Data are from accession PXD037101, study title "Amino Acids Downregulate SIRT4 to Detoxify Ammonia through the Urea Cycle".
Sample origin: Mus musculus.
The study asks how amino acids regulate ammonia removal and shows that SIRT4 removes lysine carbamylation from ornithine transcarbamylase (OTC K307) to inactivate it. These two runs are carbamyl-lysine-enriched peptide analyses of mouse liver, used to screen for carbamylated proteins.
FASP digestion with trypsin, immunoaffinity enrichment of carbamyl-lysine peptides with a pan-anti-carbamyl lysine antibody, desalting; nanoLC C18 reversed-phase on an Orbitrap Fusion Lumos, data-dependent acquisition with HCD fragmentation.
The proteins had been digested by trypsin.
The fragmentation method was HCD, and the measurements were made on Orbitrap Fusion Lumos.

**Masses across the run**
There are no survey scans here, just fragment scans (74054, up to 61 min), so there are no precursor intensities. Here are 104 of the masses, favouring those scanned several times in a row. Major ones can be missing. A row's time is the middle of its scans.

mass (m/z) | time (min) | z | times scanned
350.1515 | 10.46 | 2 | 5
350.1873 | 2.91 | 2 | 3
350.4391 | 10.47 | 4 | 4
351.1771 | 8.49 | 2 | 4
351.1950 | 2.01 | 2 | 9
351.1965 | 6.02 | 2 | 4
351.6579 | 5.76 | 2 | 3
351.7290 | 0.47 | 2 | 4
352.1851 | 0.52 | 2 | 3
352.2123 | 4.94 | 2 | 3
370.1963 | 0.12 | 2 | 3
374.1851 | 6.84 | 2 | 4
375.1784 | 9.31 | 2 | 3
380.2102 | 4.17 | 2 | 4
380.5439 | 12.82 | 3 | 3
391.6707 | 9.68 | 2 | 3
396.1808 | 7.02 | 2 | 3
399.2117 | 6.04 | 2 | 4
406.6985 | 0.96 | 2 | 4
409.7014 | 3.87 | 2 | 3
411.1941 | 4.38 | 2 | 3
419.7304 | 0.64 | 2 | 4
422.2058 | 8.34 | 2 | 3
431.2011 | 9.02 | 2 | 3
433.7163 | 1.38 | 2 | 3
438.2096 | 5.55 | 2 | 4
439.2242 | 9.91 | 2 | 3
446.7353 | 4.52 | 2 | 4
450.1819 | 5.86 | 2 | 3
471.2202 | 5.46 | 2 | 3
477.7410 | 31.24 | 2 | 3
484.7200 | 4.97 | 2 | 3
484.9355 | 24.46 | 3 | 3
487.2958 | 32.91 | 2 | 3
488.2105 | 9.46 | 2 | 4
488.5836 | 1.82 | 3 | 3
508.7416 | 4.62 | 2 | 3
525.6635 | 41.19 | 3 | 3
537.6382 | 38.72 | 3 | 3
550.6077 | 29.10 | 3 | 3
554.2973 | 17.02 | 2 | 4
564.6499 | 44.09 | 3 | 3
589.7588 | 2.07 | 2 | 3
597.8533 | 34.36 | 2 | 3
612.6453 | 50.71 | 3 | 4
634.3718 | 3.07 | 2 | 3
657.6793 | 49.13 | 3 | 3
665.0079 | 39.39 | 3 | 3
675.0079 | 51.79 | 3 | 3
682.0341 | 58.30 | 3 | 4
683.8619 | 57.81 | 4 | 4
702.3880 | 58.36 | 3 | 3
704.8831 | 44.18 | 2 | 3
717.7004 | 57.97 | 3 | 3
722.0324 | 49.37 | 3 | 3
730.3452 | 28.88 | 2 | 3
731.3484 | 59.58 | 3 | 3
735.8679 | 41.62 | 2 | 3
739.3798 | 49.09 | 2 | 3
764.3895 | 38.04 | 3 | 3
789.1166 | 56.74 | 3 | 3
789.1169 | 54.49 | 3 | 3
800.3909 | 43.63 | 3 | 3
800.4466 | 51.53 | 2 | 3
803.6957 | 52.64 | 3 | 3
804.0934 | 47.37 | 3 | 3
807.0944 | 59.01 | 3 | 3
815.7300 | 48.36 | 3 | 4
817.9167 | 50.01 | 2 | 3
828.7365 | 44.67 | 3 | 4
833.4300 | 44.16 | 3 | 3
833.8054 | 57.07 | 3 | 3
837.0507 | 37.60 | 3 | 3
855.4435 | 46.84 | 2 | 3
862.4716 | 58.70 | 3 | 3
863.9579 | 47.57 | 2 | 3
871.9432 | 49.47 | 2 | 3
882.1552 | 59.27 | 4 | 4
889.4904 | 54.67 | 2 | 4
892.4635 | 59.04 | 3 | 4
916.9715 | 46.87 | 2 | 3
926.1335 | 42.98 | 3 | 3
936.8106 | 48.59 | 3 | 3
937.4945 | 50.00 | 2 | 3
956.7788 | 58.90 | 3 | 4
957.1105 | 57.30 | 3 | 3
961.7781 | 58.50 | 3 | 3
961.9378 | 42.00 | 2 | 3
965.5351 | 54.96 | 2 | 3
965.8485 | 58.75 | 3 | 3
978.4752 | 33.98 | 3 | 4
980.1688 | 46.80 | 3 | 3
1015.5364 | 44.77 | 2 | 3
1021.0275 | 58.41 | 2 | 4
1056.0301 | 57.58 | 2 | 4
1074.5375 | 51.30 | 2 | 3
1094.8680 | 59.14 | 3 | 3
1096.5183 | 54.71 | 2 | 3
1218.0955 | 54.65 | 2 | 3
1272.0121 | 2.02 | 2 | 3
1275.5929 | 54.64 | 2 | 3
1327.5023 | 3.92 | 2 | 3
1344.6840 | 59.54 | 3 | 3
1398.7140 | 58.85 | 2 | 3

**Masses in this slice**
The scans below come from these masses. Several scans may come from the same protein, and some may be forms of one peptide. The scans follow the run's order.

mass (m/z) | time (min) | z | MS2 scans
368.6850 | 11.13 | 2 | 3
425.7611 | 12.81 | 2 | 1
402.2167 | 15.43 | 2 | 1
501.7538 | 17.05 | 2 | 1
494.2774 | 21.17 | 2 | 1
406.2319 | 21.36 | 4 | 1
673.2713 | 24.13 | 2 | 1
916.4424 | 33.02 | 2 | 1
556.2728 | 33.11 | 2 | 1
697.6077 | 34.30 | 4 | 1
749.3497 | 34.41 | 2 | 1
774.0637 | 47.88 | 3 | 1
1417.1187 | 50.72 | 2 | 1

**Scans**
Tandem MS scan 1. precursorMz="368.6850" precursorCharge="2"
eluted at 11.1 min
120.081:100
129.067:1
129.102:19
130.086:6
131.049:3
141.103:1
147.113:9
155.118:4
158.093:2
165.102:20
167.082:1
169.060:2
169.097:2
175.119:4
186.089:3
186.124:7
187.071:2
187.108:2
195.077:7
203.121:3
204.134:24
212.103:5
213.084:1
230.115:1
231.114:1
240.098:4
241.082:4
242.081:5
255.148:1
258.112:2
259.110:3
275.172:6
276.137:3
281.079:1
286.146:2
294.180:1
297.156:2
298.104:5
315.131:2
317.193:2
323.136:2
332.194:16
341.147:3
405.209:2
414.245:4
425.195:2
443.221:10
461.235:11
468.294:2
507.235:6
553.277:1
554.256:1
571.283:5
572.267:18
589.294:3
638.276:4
What each peak is: 147.113 (y1), 204.134 (y2), 275.172 (y3), 332.194 (y4), 461.235 (y5), 589.294 (y6), 276.137 (b2), 129.102 (y1-H2O), 130.086 (y1-NH3), 186.124 (y2-H2O), 187.108 (y2-NH3), 443.221 (y5-H2O), 571.283 (y6-H2O), 572.267 (y6-NH3), 286.146 (y6-H2O²⁺), 259.110 (b2-NH3), 129.067 (int GA), 169.060 (int EG-H2O), 187.071 (int EG), 315.131 (int QEG), 120.081 (immonium F)
Proposed peptides:
1. FQEGAGK: firm, 99%
Source protein: Peroxisomal carnitine O-octanoyltransferase (Crot, Q9DC50)

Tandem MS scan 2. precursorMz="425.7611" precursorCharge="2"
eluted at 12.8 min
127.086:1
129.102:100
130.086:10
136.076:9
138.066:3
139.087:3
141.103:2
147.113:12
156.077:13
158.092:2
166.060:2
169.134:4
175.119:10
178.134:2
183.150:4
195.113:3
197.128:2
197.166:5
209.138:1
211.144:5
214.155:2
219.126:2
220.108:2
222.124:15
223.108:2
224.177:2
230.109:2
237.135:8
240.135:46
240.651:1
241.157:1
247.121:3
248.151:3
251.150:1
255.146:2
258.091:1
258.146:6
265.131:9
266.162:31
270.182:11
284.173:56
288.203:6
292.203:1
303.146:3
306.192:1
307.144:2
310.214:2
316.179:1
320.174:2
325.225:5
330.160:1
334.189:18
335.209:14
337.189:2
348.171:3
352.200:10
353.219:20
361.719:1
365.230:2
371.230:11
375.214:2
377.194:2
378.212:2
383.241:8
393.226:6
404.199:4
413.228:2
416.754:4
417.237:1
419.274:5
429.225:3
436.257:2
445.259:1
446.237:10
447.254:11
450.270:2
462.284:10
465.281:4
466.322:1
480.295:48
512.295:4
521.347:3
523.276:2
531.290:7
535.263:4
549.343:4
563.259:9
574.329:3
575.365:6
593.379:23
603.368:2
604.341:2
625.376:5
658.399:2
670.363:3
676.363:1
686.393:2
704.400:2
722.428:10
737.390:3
What each peak is: 147.113 (y1), 284.173 (y2), 383.241 (y3), 480.295 (y4), 240.651 (y4²⁺), 593.379 (y5), 258.146 (b2), 371.230 (b3), 129.102 (y1-H2O), 130.086 (y1-NH3), 266.162 (y2-H2O), 365.230 (y3-H2O), 462.284 (y4-H2O), 240.135 (b2-H2O), 353.219 (b3-H2O), 450.270 (b4-H2O), 549.343 (b5-H2O), 416.754 (precursor-H2O²⁺), 310.214 (int LPV), 334.189 (int PVH)
Proposed peptides:
1. EKLPVHK: good, 95%
Source protein: Peroxisomal carnitine O-octanoyltransferase (Crot, Q9DC50) (or a close relative)

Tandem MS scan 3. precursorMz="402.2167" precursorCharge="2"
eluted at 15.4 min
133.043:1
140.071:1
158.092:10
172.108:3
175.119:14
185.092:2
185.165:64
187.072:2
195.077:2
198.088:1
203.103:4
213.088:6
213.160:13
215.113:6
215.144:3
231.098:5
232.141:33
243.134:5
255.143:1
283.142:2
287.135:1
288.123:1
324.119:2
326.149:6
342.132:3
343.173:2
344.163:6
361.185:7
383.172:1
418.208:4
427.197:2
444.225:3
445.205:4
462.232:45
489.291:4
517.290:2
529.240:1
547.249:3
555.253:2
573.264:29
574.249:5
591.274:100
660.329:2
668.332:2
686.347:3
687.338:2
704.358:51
What each peak is: 175.119 (y1), 232.141 (y2), 361.185 (y3), 462.232 (y4), 591.274 (y5), 704.358 (y6), 213.160 (b2), 158.092 (y1-NH3), 215.113 (y2-NH3), 343.173 (y3-H2O), 444.225 (y4-H2O), 445.205 (y4-NH3), 573.264 (y5-H2O), 574.249 (y5-NH3), 287.135 (y5-H2O²⁺), 686.347 (y6-H2O), 687.338 (y6-NH3), 185.165 (a2), 187.072 (int EG), 203.103 (int ET-CO), 213.088 (int ET-H2O), 231.098 (int ET), 243.134 (int LE)
Proposed peptides:
1. VLETEGR: firm, 99%
Source protein: Peroxisomal carnitine O-octanoyltransferase (Crot, Q9DC50)

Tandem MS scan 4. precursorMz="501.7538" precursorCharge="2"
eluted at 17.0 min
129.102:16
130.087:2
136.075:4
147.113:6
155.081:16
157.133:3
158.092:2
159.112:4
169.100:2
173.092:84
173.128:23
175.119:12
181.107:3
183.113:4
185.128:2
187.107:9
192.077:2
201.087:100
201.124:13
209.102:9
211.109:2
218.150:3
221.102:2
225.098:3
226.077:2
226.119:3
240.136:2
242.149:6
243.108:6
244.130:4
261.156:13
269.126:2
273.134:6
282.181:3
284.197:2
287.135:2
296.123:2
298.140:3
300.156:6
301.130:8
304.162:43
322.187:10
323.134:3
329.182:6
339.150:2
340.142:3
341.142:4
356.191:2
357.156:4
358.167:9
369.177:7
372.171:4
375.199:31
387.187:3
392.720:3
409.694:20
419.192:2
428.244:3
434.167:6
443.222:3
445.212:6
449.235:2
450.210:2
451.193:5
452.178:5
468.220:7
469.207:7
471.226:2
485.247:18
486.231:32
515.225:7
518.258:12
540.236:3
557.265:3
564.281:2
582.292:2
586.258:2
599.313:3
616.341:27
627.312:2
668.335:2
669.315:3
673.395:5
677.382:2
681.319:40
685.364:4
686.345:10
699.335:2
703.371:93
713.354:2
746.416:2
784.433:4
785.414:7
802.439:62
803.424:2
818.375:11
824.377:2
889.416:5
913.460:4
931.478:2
What each peak is: 175.119 (y1), 304.162 (y2), 419.192 (y3), 518.258 (y4), 681.319 (y5), 818.375 (y6), 409.694 (y6²⁺), 889.416 (y7), 445.212 (y7²⁺), 185.128 (b2), 322.187 (b3), 485.247 (b4), 158.092 (y1-NH3), 287.135 (y2-NH3), 157.133 (a2), 515.225 (int HYVD), 136.075 (immonium Y)
Proposed peptides:
1. IAHYVDER: firm, 99%
Source protein: Peroxisomal carnitine O-octanoyltransferase (Crot, Q9DC50)

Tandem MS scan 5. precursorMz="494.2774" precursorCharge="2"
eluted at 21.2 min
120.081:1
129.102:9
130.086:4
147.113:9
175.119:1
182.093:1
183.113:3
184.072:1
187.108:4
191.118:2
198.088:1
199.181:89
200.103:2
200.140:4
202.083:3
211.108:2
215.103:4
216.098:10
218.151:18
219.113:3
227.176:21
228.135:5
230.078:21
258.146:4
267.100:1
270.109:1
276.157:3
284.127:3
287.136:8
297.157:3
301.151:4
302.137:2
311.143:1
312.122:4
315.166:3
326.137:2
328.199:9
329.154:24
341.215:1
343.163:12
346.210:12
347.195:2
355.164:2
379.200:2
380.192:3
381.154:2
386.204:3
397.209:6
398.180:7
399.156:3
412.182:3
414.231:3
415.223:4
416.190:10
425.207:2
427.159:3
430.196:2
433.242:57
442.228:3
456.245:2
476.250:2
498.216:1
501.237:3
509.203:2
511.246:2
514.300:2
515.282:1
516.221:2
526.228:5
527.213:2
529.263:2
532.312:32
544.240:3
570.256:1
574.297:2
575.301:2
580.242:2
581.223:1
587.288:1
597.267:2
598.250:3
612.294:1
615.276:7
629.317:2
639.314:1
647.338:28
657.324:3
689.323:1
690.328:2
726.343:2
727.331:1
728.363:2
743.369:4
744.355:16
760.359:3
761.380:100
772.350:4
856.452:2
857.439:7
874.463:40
What each peak is: 147.113 (y1), 218.151 (y2), 346.210 (y3), 433.242 (y4), 532.312 (y5), 647.338 (y6), 761.380 (y7), 874.463 (y8), 227.176 (b2), 341.215 (b3), 456.245 (b4), 129.102 (y1-H2O), 130.086 (y1-NH3), 200.140 (y2-H2O), 328.199 (y3-H2O), 514.300 (y5-H2O), 515.282 (y5-NH3), 258.146 (y5-NH3²⁺), 315.166 (y6-H2O²⁺), 743.369 (y7-H2O), 744.355 (y7-NH3), 856.452 (y8-H2O), 857.439 (y8-NH3), 199.181 (a2), 187.108 (int VS), 198.088 (int SQ-H2O), 200.103 (int QA), 202.083 (int ND-CO), 215.103 (int DV), 216.098 (int SQ), 228.135 (int LN), 230.078 (int ND), 284.127 (int DVS-H2O), 287.136 (int SQA), 302.137 (int DVS), 343.163 (int LND), 386.204 (int VSQA), 430.196 (int DVSQ), 442.228 (int LNDV)
Proposed peptides:
1. ILNDVSQAK: firm, 99%
Source protein: Peroxisomal carnitine O-octanoyltransferase (Crot, Q9DC50)

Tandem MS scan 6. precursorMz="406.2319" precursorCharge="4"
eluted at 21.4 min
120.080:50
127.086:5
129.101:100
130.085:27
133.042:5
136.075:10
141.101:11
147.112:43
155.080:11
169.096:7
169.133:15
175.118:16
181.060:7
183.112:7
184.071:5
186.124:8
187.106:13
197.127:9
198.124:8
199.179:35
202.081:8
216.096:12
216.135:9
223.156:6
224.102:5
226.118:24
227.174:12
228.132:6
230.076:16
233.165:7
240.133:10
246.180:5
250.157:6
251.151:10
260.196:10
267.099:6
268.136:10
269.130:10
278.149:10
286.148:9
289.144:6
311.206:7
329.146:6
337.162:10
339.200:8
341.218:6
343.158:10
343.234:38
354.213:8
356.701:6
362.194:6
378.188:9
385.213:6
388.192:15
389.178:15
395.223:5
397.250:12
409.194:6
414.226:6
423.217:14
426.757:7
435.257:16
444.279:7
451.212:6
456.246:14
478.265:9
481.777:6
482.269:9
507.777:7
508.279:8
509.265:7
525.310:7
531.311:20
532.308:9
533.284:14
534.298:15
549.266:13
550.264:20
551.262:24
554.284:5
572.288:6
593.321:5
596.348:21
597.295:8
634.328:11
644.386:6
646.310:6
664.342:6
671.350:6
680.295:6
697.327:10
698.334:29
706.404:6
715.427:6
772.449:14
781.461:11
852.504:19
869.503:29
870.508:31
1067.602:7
Against scan 5, the neutral mass is about 634.36 Da heavier. The peaks in common include that scan's b2, b3, b4 and y1. Moved by the same mass: scan 5's y2 to 852.504 (y7 here), y4 to 1067.602 (y9 here).
What each peak is: 147.112 (y1), 260.196 (y2), 397.250 (y3), 525.310 (y4), 596.348 (y5), 781.461 (y6), 852.504 (y7), 426.757 (y7²⁺), 1067.602 (y9), 534.298 (y9²⁺), 227.174 (b2), 341.218 (b3), 456.246 (b4), 129.101 (y1-H2O), 130.085 (y1-NH3), 508.279 (y4-NH3), 482.269 (y8-NH3²⁺), 199.179 (a2), 329.146 (int NDV), 337.162 (int AQH), 343.158 (int LND)
Proposed peptides:
1. ILNDVSQAK(+57.02)AQHLK: good, 90%
Source protein: Peroxisomal carnitine O-octanoyltransferase (Crot, Q9DC50)

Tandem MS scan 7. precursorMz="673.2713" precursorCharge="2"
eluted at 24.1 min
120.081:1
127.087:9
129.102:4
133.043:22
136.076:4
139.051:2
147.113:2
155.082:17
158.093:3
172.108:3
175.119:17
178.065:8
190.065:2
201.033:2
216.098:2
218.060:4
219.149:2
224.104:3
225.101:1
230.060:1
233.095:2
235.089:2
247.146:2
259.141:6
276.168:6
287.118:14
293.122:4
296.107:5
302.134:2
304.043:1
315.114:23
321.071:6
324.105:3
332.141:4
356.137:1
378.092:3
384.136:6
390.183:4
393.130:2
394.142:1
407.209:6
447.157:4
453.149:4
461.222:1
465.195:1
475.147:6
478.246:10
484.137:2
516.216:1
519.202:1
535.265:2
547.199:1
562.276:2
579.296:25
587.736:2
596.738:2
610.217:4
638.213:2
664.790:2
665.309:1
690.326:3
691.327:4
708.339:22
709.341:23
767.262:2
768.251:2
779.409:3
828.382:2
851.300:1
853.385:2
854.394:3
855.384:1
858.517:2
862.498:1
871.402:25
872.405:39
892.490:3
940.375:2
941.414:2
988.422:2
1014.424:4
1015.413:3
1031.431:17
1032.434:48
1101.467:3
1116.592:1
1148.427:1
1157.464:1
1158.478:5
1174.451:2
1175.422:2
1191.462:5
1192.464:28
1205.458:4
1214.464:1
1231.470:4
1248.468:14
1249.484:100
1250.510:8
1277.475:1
What each peak is: 175.119 (y1), 276.168 (y2), 407.209 (y3), 478.246 (y4), 579.296 (y5), 708.339 (y6), 871.402 (y7), 1031.431 (y8), 516.216 (y8²⁺), 1191.462 (y9), 1248.468 (y10), 155.082 (b2), 315.114 (b3), 475.147 (b4), 638.213 (b5), 767.262 (b6), 158.093 (y1-NH3), 259.141 (y2-NH3), 390.183 (y3-NH3), 461.222 (y4-NH3), 562.276 (y5-NH3), 690.326 (y6-H2O), 853.385 (y7-H2O), 1174.451 (y9-NH3), 1231.470 (y10-NH3), 127.087 (a2), 287.118 (a3), 610.217 (a5), 302.134 (int ETA), 378.092 (int GC(+57.02)C(+57.02)), 453.149 (int C(+57.02)YE), 484.137 (int C(+57.02)C(+57.02)Y), 133.043 (immonium C(cam)), 136.076 (immonium Y)
Proposed peptides:
1. PGC(+57.02)C(+57.02)YETAMTR: firm, 99%
Source protein: Peroxisomal carnitine O-octanoyltransferase (Crot, Q9DC50)

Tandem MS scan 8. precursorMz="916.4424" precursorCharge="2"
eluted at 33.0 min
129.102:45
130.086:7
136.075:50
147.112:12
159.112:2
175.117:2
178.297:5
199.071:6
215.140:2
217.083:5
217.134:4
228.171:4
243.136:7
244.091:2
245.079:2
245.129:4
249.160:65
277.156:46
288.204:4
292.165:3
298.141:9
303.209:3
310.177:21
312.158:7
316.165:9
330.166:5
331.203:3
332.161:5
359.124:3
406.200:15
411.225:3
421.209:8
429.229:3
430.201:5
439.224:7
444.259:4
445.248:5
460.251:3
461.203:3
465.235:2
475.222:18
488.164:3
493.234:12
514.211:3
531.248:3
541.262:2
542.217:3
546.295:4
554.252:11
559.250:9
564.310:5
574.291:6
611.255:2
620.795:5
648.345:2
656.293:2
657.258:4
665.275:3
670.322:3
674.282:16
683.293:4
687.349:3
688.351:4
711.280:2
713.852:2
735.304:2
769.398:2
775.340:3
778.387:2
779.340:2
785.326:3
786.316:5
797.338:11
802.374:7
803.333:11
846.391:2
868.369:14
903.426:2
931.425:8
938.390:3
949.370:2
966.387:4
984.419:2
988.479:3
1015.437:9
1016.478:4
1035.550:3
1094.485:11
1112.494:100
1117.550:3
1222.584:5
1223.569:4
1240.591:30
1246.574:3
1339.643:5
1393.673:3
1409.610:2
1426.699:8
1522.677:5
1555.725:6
What each peak is: 147.112 (y1), 310.177 (y2), 439.224 (y3), 554.252 (y4), 683.293 (y5), 797.338 (y6), 868.369 (y7), 1015.437 (y8), 1112.494 (y9), 1240.591 (y10), 620.795 (y10²⁺), 1339.643 (y11), 670.322 (y11²⁺), 1426.699 (y12), 713.852 (y12²⁺), 1555.725 (y13), 277.156 (b2), 406.200 (b3), 493.234 (b4), 1035.550 (b9), 1393.673 (b12), 1522.677 (b13), 129.102 (y1-H2O), 130.086 (y1-NH3), 292.165 (y2-H2O), 421.209 (y3-H2O), 665.275 (y5-H2O), 1094.485 (y9-H2O), 1222.584 (y10-H2O), 1223.569 (y10-NH3), 475.222 (b4-H2O), 574.291 (b5-H2O), 249.160 (a2), 465.235 (a4), 199.071 (int ES-H2O), 215.140 (int LE-CO), 217.083 (int ES), 217.134 (int PF-CO), 228.171 (int VK), 243.136 (int LE), 245.079 (int ED), 245.129 (int PF), 312.158 (int LES-H2O), 316.165 (int PFA), 330.166 (int LES), 359.124 (int NED), 444.259 (int KPFA), 488.164 (int NEDE), 559.250 (int PFANE), 674.282 (int PFANED), 136.075 (immonium Y)
Proposed peptides:
1. YLESVKPFANEDEYK: firm, 99%
Source protein: Peroxisomal carnitine O-octanoyltransferase (Crot, Q9DC50)

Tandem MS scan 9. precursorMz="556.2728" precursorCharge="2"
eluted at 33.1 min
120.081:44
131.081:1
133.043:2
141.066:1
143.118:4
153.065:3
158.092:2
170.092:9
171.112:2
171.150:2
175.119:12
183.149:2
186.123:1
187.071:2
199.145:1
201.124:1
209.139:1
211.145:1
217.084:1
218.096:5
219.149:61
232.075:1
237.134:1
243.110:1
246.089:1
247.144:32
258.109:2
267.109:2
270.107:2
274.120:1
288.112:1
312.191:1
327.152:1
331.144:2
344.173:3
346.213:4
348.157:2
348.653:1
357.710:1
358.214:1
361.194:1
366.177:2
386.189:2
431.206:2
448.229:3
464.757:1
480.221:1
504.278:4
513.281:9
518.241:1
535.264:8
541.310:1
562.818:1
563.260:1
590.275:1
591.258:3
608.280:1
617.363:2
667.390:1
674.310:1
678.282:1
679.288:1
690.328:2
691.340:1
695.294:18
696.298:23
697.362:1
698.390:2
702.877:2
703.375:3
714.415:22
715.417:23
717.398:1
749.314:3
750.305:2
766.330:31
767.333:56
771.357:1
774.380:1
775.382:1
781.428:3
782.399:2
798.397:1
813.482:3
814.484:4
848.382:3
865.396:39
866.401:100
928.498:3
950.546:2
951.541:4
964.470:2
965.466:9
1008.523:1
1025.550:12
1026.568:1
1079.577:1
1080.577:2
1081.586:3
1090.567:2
What each peak is: 175.119 (y1), 361.194 (y2), 448.229 (y3), 535.264 (y4), 695.294 (y5), 766.330 (y6), 865.396 (y7), 964.470 (y8), 247.144 (b2), 346.213 (b3), 158.092 (y1-NH3), 344.173 (y2-NH3), 431.206 (y3-NH3), 518.241 (y4-NH3), 749.314 (y6-NH3), 848.382 (y7-NH3), 219.149 (a2), 143.118 (int VA-CO), 171.112 (int VA), 171.150 (int VV-CO), 199.145 (int VV), 232.075 (int AC(+57.02)), 274.120 (int SW), 331.144 (int VAC(+57.02)), 120.081 (immonium F), 133.043 (immonium C(cam))
Proposed peptides:
1. FVVAC(+57.02)SSWR: firm, 99%
Source protein: Peroxisomal carnitine O-octanoyltransferase (Crot, Q9DC50)

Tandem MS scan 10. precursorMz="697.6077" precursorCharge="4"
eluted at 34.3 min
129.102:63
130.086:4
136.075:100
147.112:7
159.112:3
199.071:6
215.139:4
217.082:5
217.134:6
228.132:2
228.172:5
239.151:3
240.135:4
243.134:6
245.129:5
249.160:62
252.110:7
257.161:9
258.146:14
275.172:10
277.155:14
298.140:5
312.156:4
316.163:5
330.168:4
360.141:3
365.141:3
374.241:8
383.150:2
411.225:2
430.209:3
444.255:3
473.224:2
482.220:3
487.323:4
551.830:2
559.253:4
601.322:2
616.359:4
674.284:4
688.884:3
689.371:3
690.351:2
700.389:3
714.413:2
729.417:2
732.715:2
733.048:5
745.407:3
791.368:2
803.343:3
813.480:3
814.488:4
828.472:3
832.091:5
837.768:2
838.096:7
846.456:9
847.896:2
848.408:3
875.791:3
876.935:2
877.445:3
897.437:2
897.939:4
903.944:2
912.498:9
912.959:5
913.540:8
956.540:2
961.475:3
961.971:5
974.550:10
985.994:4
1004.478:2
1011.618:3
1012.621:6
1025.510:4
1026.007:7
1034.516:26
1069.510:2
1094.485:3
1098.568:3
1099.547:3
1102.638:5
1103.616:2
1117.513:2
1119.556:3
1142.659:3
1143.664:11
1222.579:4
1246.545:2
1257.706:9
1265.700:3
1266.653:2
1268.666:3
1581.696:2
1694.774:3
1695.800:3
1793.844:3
Against scan 8, this peptide measures about 955.53 Da heavier. Shared peaks include that scan's b2 and y1. Shifted by that mass, divided by the ion's charge: scan 8's y2 to 1265.700 (y10 here), y10²⁺ to 1098.568 (y18²⁺ here).
What each peak is: 147.112 (y1), 275.172 (y2), 374.241 (y3), 487.323 (y4), 616.359 (y5), 745.407 (y6), 846.456 (y7), 974.550 (y8), 1102.638 (y9), 551.830 (y9²⁺), 1265.700 (y10), 876.935 (y14²⁺), 985.994 (y16²⁺), 1034.516 (y17²⁺), 1098.568 (y18²⁺), 732.715 (y18³⁺), 837.768 (y21³⁺), 277.155 (b2), 129.102 (y1-H2O), 130.086 (y1-NH3), 257.161 (y2-H2O), 258.146 (y2-NH3), 956.540 (y8-H2O), 688.884 (y11-H2O²⁺), 689.371 (y11-NH3²⁺), 903.944 (y15-NH3²⁺), 1025.510 (y17-H2O²⁺), 1026.007 (y17-NH3²⁺), 249.160 (a2), 199.071 (int ES-H2O), 215.139 (int LE-CO), 217.082 (int ES), 217.134 (int PF-CO), 228.172 (int VK), 243.134 (int LE), 245.129 (int PF), 312.156 (int LES-H2O), 330.168 (int LES), 360.141 (int TEE), 430.209 (int PFAN), 473.224 (int TEEI), 559.253 (int PFANE), 136.075 (immonium Y), 733.048 (y18³⁺+i)
Proposed peptides:
1. YLESVKPFANEDEYKKTEEIVQK: firm, 99%
Source protein: Peroxisomal carnitine O-octanoyltransferase (Crot, Q9DC50)

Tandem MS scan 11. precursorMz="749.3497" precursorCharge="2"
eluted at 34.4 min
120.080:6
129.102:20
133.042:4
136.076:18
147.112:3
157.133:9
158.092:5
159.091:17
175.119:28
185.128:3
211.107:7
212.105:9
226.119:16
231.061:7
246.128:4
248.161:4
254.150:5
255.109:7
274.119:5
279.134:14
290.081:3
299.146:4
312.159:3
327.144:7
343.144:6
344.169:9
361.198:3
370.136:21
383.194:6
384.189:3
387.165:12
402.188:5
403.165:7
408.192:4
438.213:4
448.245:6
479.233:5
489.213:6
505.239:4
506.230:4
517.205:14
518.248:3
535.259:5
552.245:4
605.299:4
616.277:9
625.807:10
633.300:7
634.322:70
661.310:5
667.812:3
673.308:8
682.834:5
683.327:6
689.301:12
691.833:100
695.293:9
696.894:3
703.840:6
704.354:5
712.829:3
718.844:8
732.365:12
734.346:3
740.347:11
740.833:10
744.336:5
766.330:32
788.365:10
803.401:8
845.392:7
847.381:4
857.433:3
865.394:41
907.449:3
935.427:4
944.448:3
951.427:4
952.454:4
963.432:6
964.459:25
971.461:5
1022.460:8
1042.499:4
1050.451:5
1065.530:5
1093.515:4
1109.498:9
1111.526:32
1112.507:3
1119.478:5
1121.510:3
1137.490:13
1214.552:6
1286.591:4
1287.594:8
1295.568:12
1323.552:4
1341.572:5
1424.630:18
Compared with scan 9, the neutral mass is about 386.15 Da heavier. Recurring here: scan 9's y1, y2, y4, y5, y6, y7 and y8. Shifted by that mass: scan 9's b2 to 633.300 (b5 here), b3 to 732.365 (b6 here).
What each peak is: 175.119 (y1), 361.198 (y2), 535.259 (y4), 695.293 (y5), 766.330 (y6), 865.394 (y7), 964.459 (y8), 1111.526 (y9), 634.322 (y10²⁺), 691.833 (y11²⁺), 231.061 (b2), 387.165 (b3), 633.300 (b5), 732.365 (b6), 803.401 (b7), 963.432 (b8), 1050.451 (b9), 1137.490 (b10), 1323.552 (b11), 158.092 (y1-NH3), 344.169 (y2-NH3), 847.381 (y7-H2O), 1093.515 (y9-H2O), 625.807 (y10-NH3²⁺), 682.834 (y11-H2O²⁺), 683.327 (y11-NH3²⁺), 370.136 (b3-NH3), 517.205 (b4-NH3), 616.277 (b5-NH3), 1119.478 (b10-H2O), 605.299 (a5), 1109.498 (a10), 740.347 (precursor-H2O²⁺), 740.833 (precursor-NH3²⁺), 274.119 (int SW), 120.080 (immonium F), 133.042 (immonium C(cam)), 159.091 (immonium W)
Proposed peptides:
1. DDRFVVAC(+57.02)SSWR: firm, 99%
Source protein: Peroxisomal carnitine O-octanoyltransferase (Crot, Q9DC50)

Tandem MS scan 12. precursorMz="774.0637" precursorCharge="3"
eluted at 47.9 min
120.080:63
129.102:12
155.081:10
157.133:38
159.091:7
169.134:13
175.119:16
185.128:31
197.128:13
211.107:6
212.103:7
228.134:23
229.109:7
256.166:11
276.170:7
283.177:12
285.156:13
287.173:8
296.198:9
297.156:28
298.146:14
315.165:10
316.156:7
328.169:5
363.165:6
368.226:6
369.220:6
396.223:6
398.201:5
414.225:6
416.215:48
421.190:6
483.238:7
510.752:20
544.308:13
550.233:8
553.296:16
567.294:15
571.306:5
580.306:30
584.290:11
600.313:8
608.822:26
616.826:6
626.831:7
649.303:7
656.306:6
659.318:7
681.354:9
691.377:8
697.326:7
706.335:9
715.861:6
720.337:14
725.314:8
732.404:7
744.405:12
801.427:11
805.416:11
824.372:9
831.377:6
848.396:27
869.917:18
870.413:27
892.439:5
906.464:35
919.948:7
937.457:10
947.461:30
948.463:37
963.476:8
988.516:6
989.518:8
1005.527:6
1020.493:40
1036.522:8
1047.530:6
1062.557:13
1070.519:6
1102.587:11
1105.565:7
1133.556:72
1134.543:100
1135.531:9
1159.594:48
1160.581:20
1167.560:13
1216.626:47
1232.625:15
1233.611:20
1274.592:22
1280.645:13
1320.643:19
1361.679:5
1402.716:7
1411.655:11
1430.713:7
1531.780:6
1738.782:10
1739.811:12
What each peak is: 175.119 (y1), 1274.592 (y10), 1411.655 (y11), 706.335 (y11²⁺), 869.917 (y14²⁺), 228.134 (b2), 285.156 (b3), 948.463 (b17²⁺), 571.306 (y4-NH3), 211.107 (b2-NH3), 120.080 (immonium F), 870.413 (y14²⁺+i)
Proposed peptides:
1. VQGVVVPMVHN(+0.98)GYGFFYHIR: tentative, 45%
Source protein: Peroxisomal carnitine O-octanoyltransferase (Crot, Q9DC50), if the peptide is right

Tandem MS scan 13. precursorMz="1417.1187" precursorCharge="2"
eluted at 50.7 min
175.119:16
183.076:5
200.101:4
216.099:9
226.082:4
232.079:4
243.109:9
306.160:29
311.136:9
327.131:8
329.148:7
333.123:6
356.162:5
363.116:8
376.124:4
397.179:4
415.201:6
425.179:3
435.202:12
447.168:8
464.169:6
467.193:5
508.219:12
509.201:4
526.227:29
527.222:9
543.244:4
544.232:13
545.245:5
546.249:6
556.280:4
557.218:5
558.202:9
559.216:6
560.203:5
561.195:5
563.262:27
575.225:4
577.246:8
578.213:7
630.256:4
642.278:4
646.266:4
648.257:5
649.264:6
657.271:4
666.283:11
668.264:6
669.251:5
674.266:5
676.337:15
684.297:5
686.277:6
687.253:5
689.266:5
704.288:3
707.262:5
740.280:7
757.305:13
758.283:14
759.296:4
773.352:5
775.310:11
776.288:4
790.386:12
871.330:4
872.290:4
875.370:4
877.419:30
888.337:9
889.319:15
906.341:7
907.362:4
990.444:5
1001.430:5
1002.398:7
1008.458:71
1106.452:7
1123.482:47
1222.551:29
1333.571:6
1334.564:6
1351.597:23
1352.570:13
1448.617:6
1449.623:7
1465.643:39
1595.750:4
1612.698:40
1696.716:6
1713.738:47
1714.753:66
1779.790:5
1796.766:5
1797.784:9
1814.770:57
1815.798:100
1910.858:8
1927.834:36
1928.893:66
What each peak is: 175.119 (y1), 306.160 (y2), 435.202 (y3), 563.262 (y4), 676.337 (y5), 790.386 (y6), 877.419 (y7), 1008.458 (y8), 1123.482 (y9), 1222.551 (y10), 1351.597 (y11), 1465.643 (y12), 1612.698 (y13), 1713.738 (y14), 1814.770 (y15), 1352.570 (y23²⁺), 329.148 (b3), 544.232 (b5), 775.310 (b7), 906.341 (b8), 545.245 (y4-H2O), 773.352 (y6-NH3), 990.444 (y8-H2O), 1106.452 (y9-NH3), 1333.571 (y11-H2O), 1334.564 (y11-NH3), 1448.617 (y12-NH3), 1696.716 (y14-NH3), 1796.766 (y15-H2O), 1797.784 (y15-NH3), 1910.858 (y16-NH3), 183.076 (b2-H2O), 311.136 (b3-H2O), 425.179 (b4-H2O), 526.227 (b5-H2O), 687.253 (b6-NH3), 757.305 (b7-H2O), 758.283 (b7-NH3), 888.337 (b8-H2O), 889.319 (b8-NH3), 1001.430 (b9-H2O), 1002.398 (b9-NH3), 200.101 (int AQ), 216.099 (int NT), 243.109 (int QN), 333.123 (int TC(+57.02)A), 363.116 (int C(+57.02)AM), 447.168 (int NTC(+57.02)A), 1449.623 (y12-NH3+i), 1714.753 (y14+i)
Proposed peptides:
1. EAQNTC(+57.02)AMLTTFNEVDMSNIQEMR: firm, 99%
Source protein: Dihydrolipoyllysine-residue succinyltransferase component of 2-oxoglutarate dehydrogenase complex, mitochondrial (Dlst, Q9D2G2)

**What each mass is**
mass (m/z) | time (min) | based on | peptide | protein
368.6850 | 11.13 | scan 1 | FQEGAGK | Crot
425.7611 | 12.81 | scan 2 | EKLPVHK | Crot (or a close relative)
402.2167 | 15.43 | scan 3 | VLETEGR | Crot
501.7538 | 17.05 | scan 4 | IAHYVDER | Crot
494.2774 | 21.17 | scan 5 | ILNDVSQAK | Crot
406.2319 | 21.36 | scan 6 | ILNDVSQAK(+57.02)AQHLK | Crot
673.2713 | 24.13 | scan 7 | PGC(+57.02)C(+57.02)YETAMTR | Crot
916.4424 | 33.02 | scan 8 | YLESVKPFANEDEYK | Crot
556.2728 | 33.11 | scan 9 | FVVAC(+57.02)SSWR | Crot
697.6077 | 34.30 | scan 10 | YLESVKPFANEDEYKKTEEIVQK | Crot
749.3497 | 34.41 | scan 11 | DDRFVVAC(+57.02)SSWR | Crot
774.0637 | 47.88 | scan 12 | VQGVVVPMVHN(+0.98)GYGFFYHIR (only a guess) | Crot, if the peptide is right
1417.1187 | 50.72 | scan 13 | EAQNTC(+57.02)AMLTTFNEVDMSNIQEMR | Dlst

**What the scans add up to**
- Scans 1, 2, 3, 4, 5, 6, 7, 8, 9, 10 and 11: 11 peptides of Peroxisomal carnitine O-octanoyltransferase (Crot, Q9DC50). These scans cover residues 35-64, 142-148, 338-352, 376-389, 435-445 and 571-582 of its 612 residues. 1 of the peptides could also come from a close relative. Scan 12 may belong here too.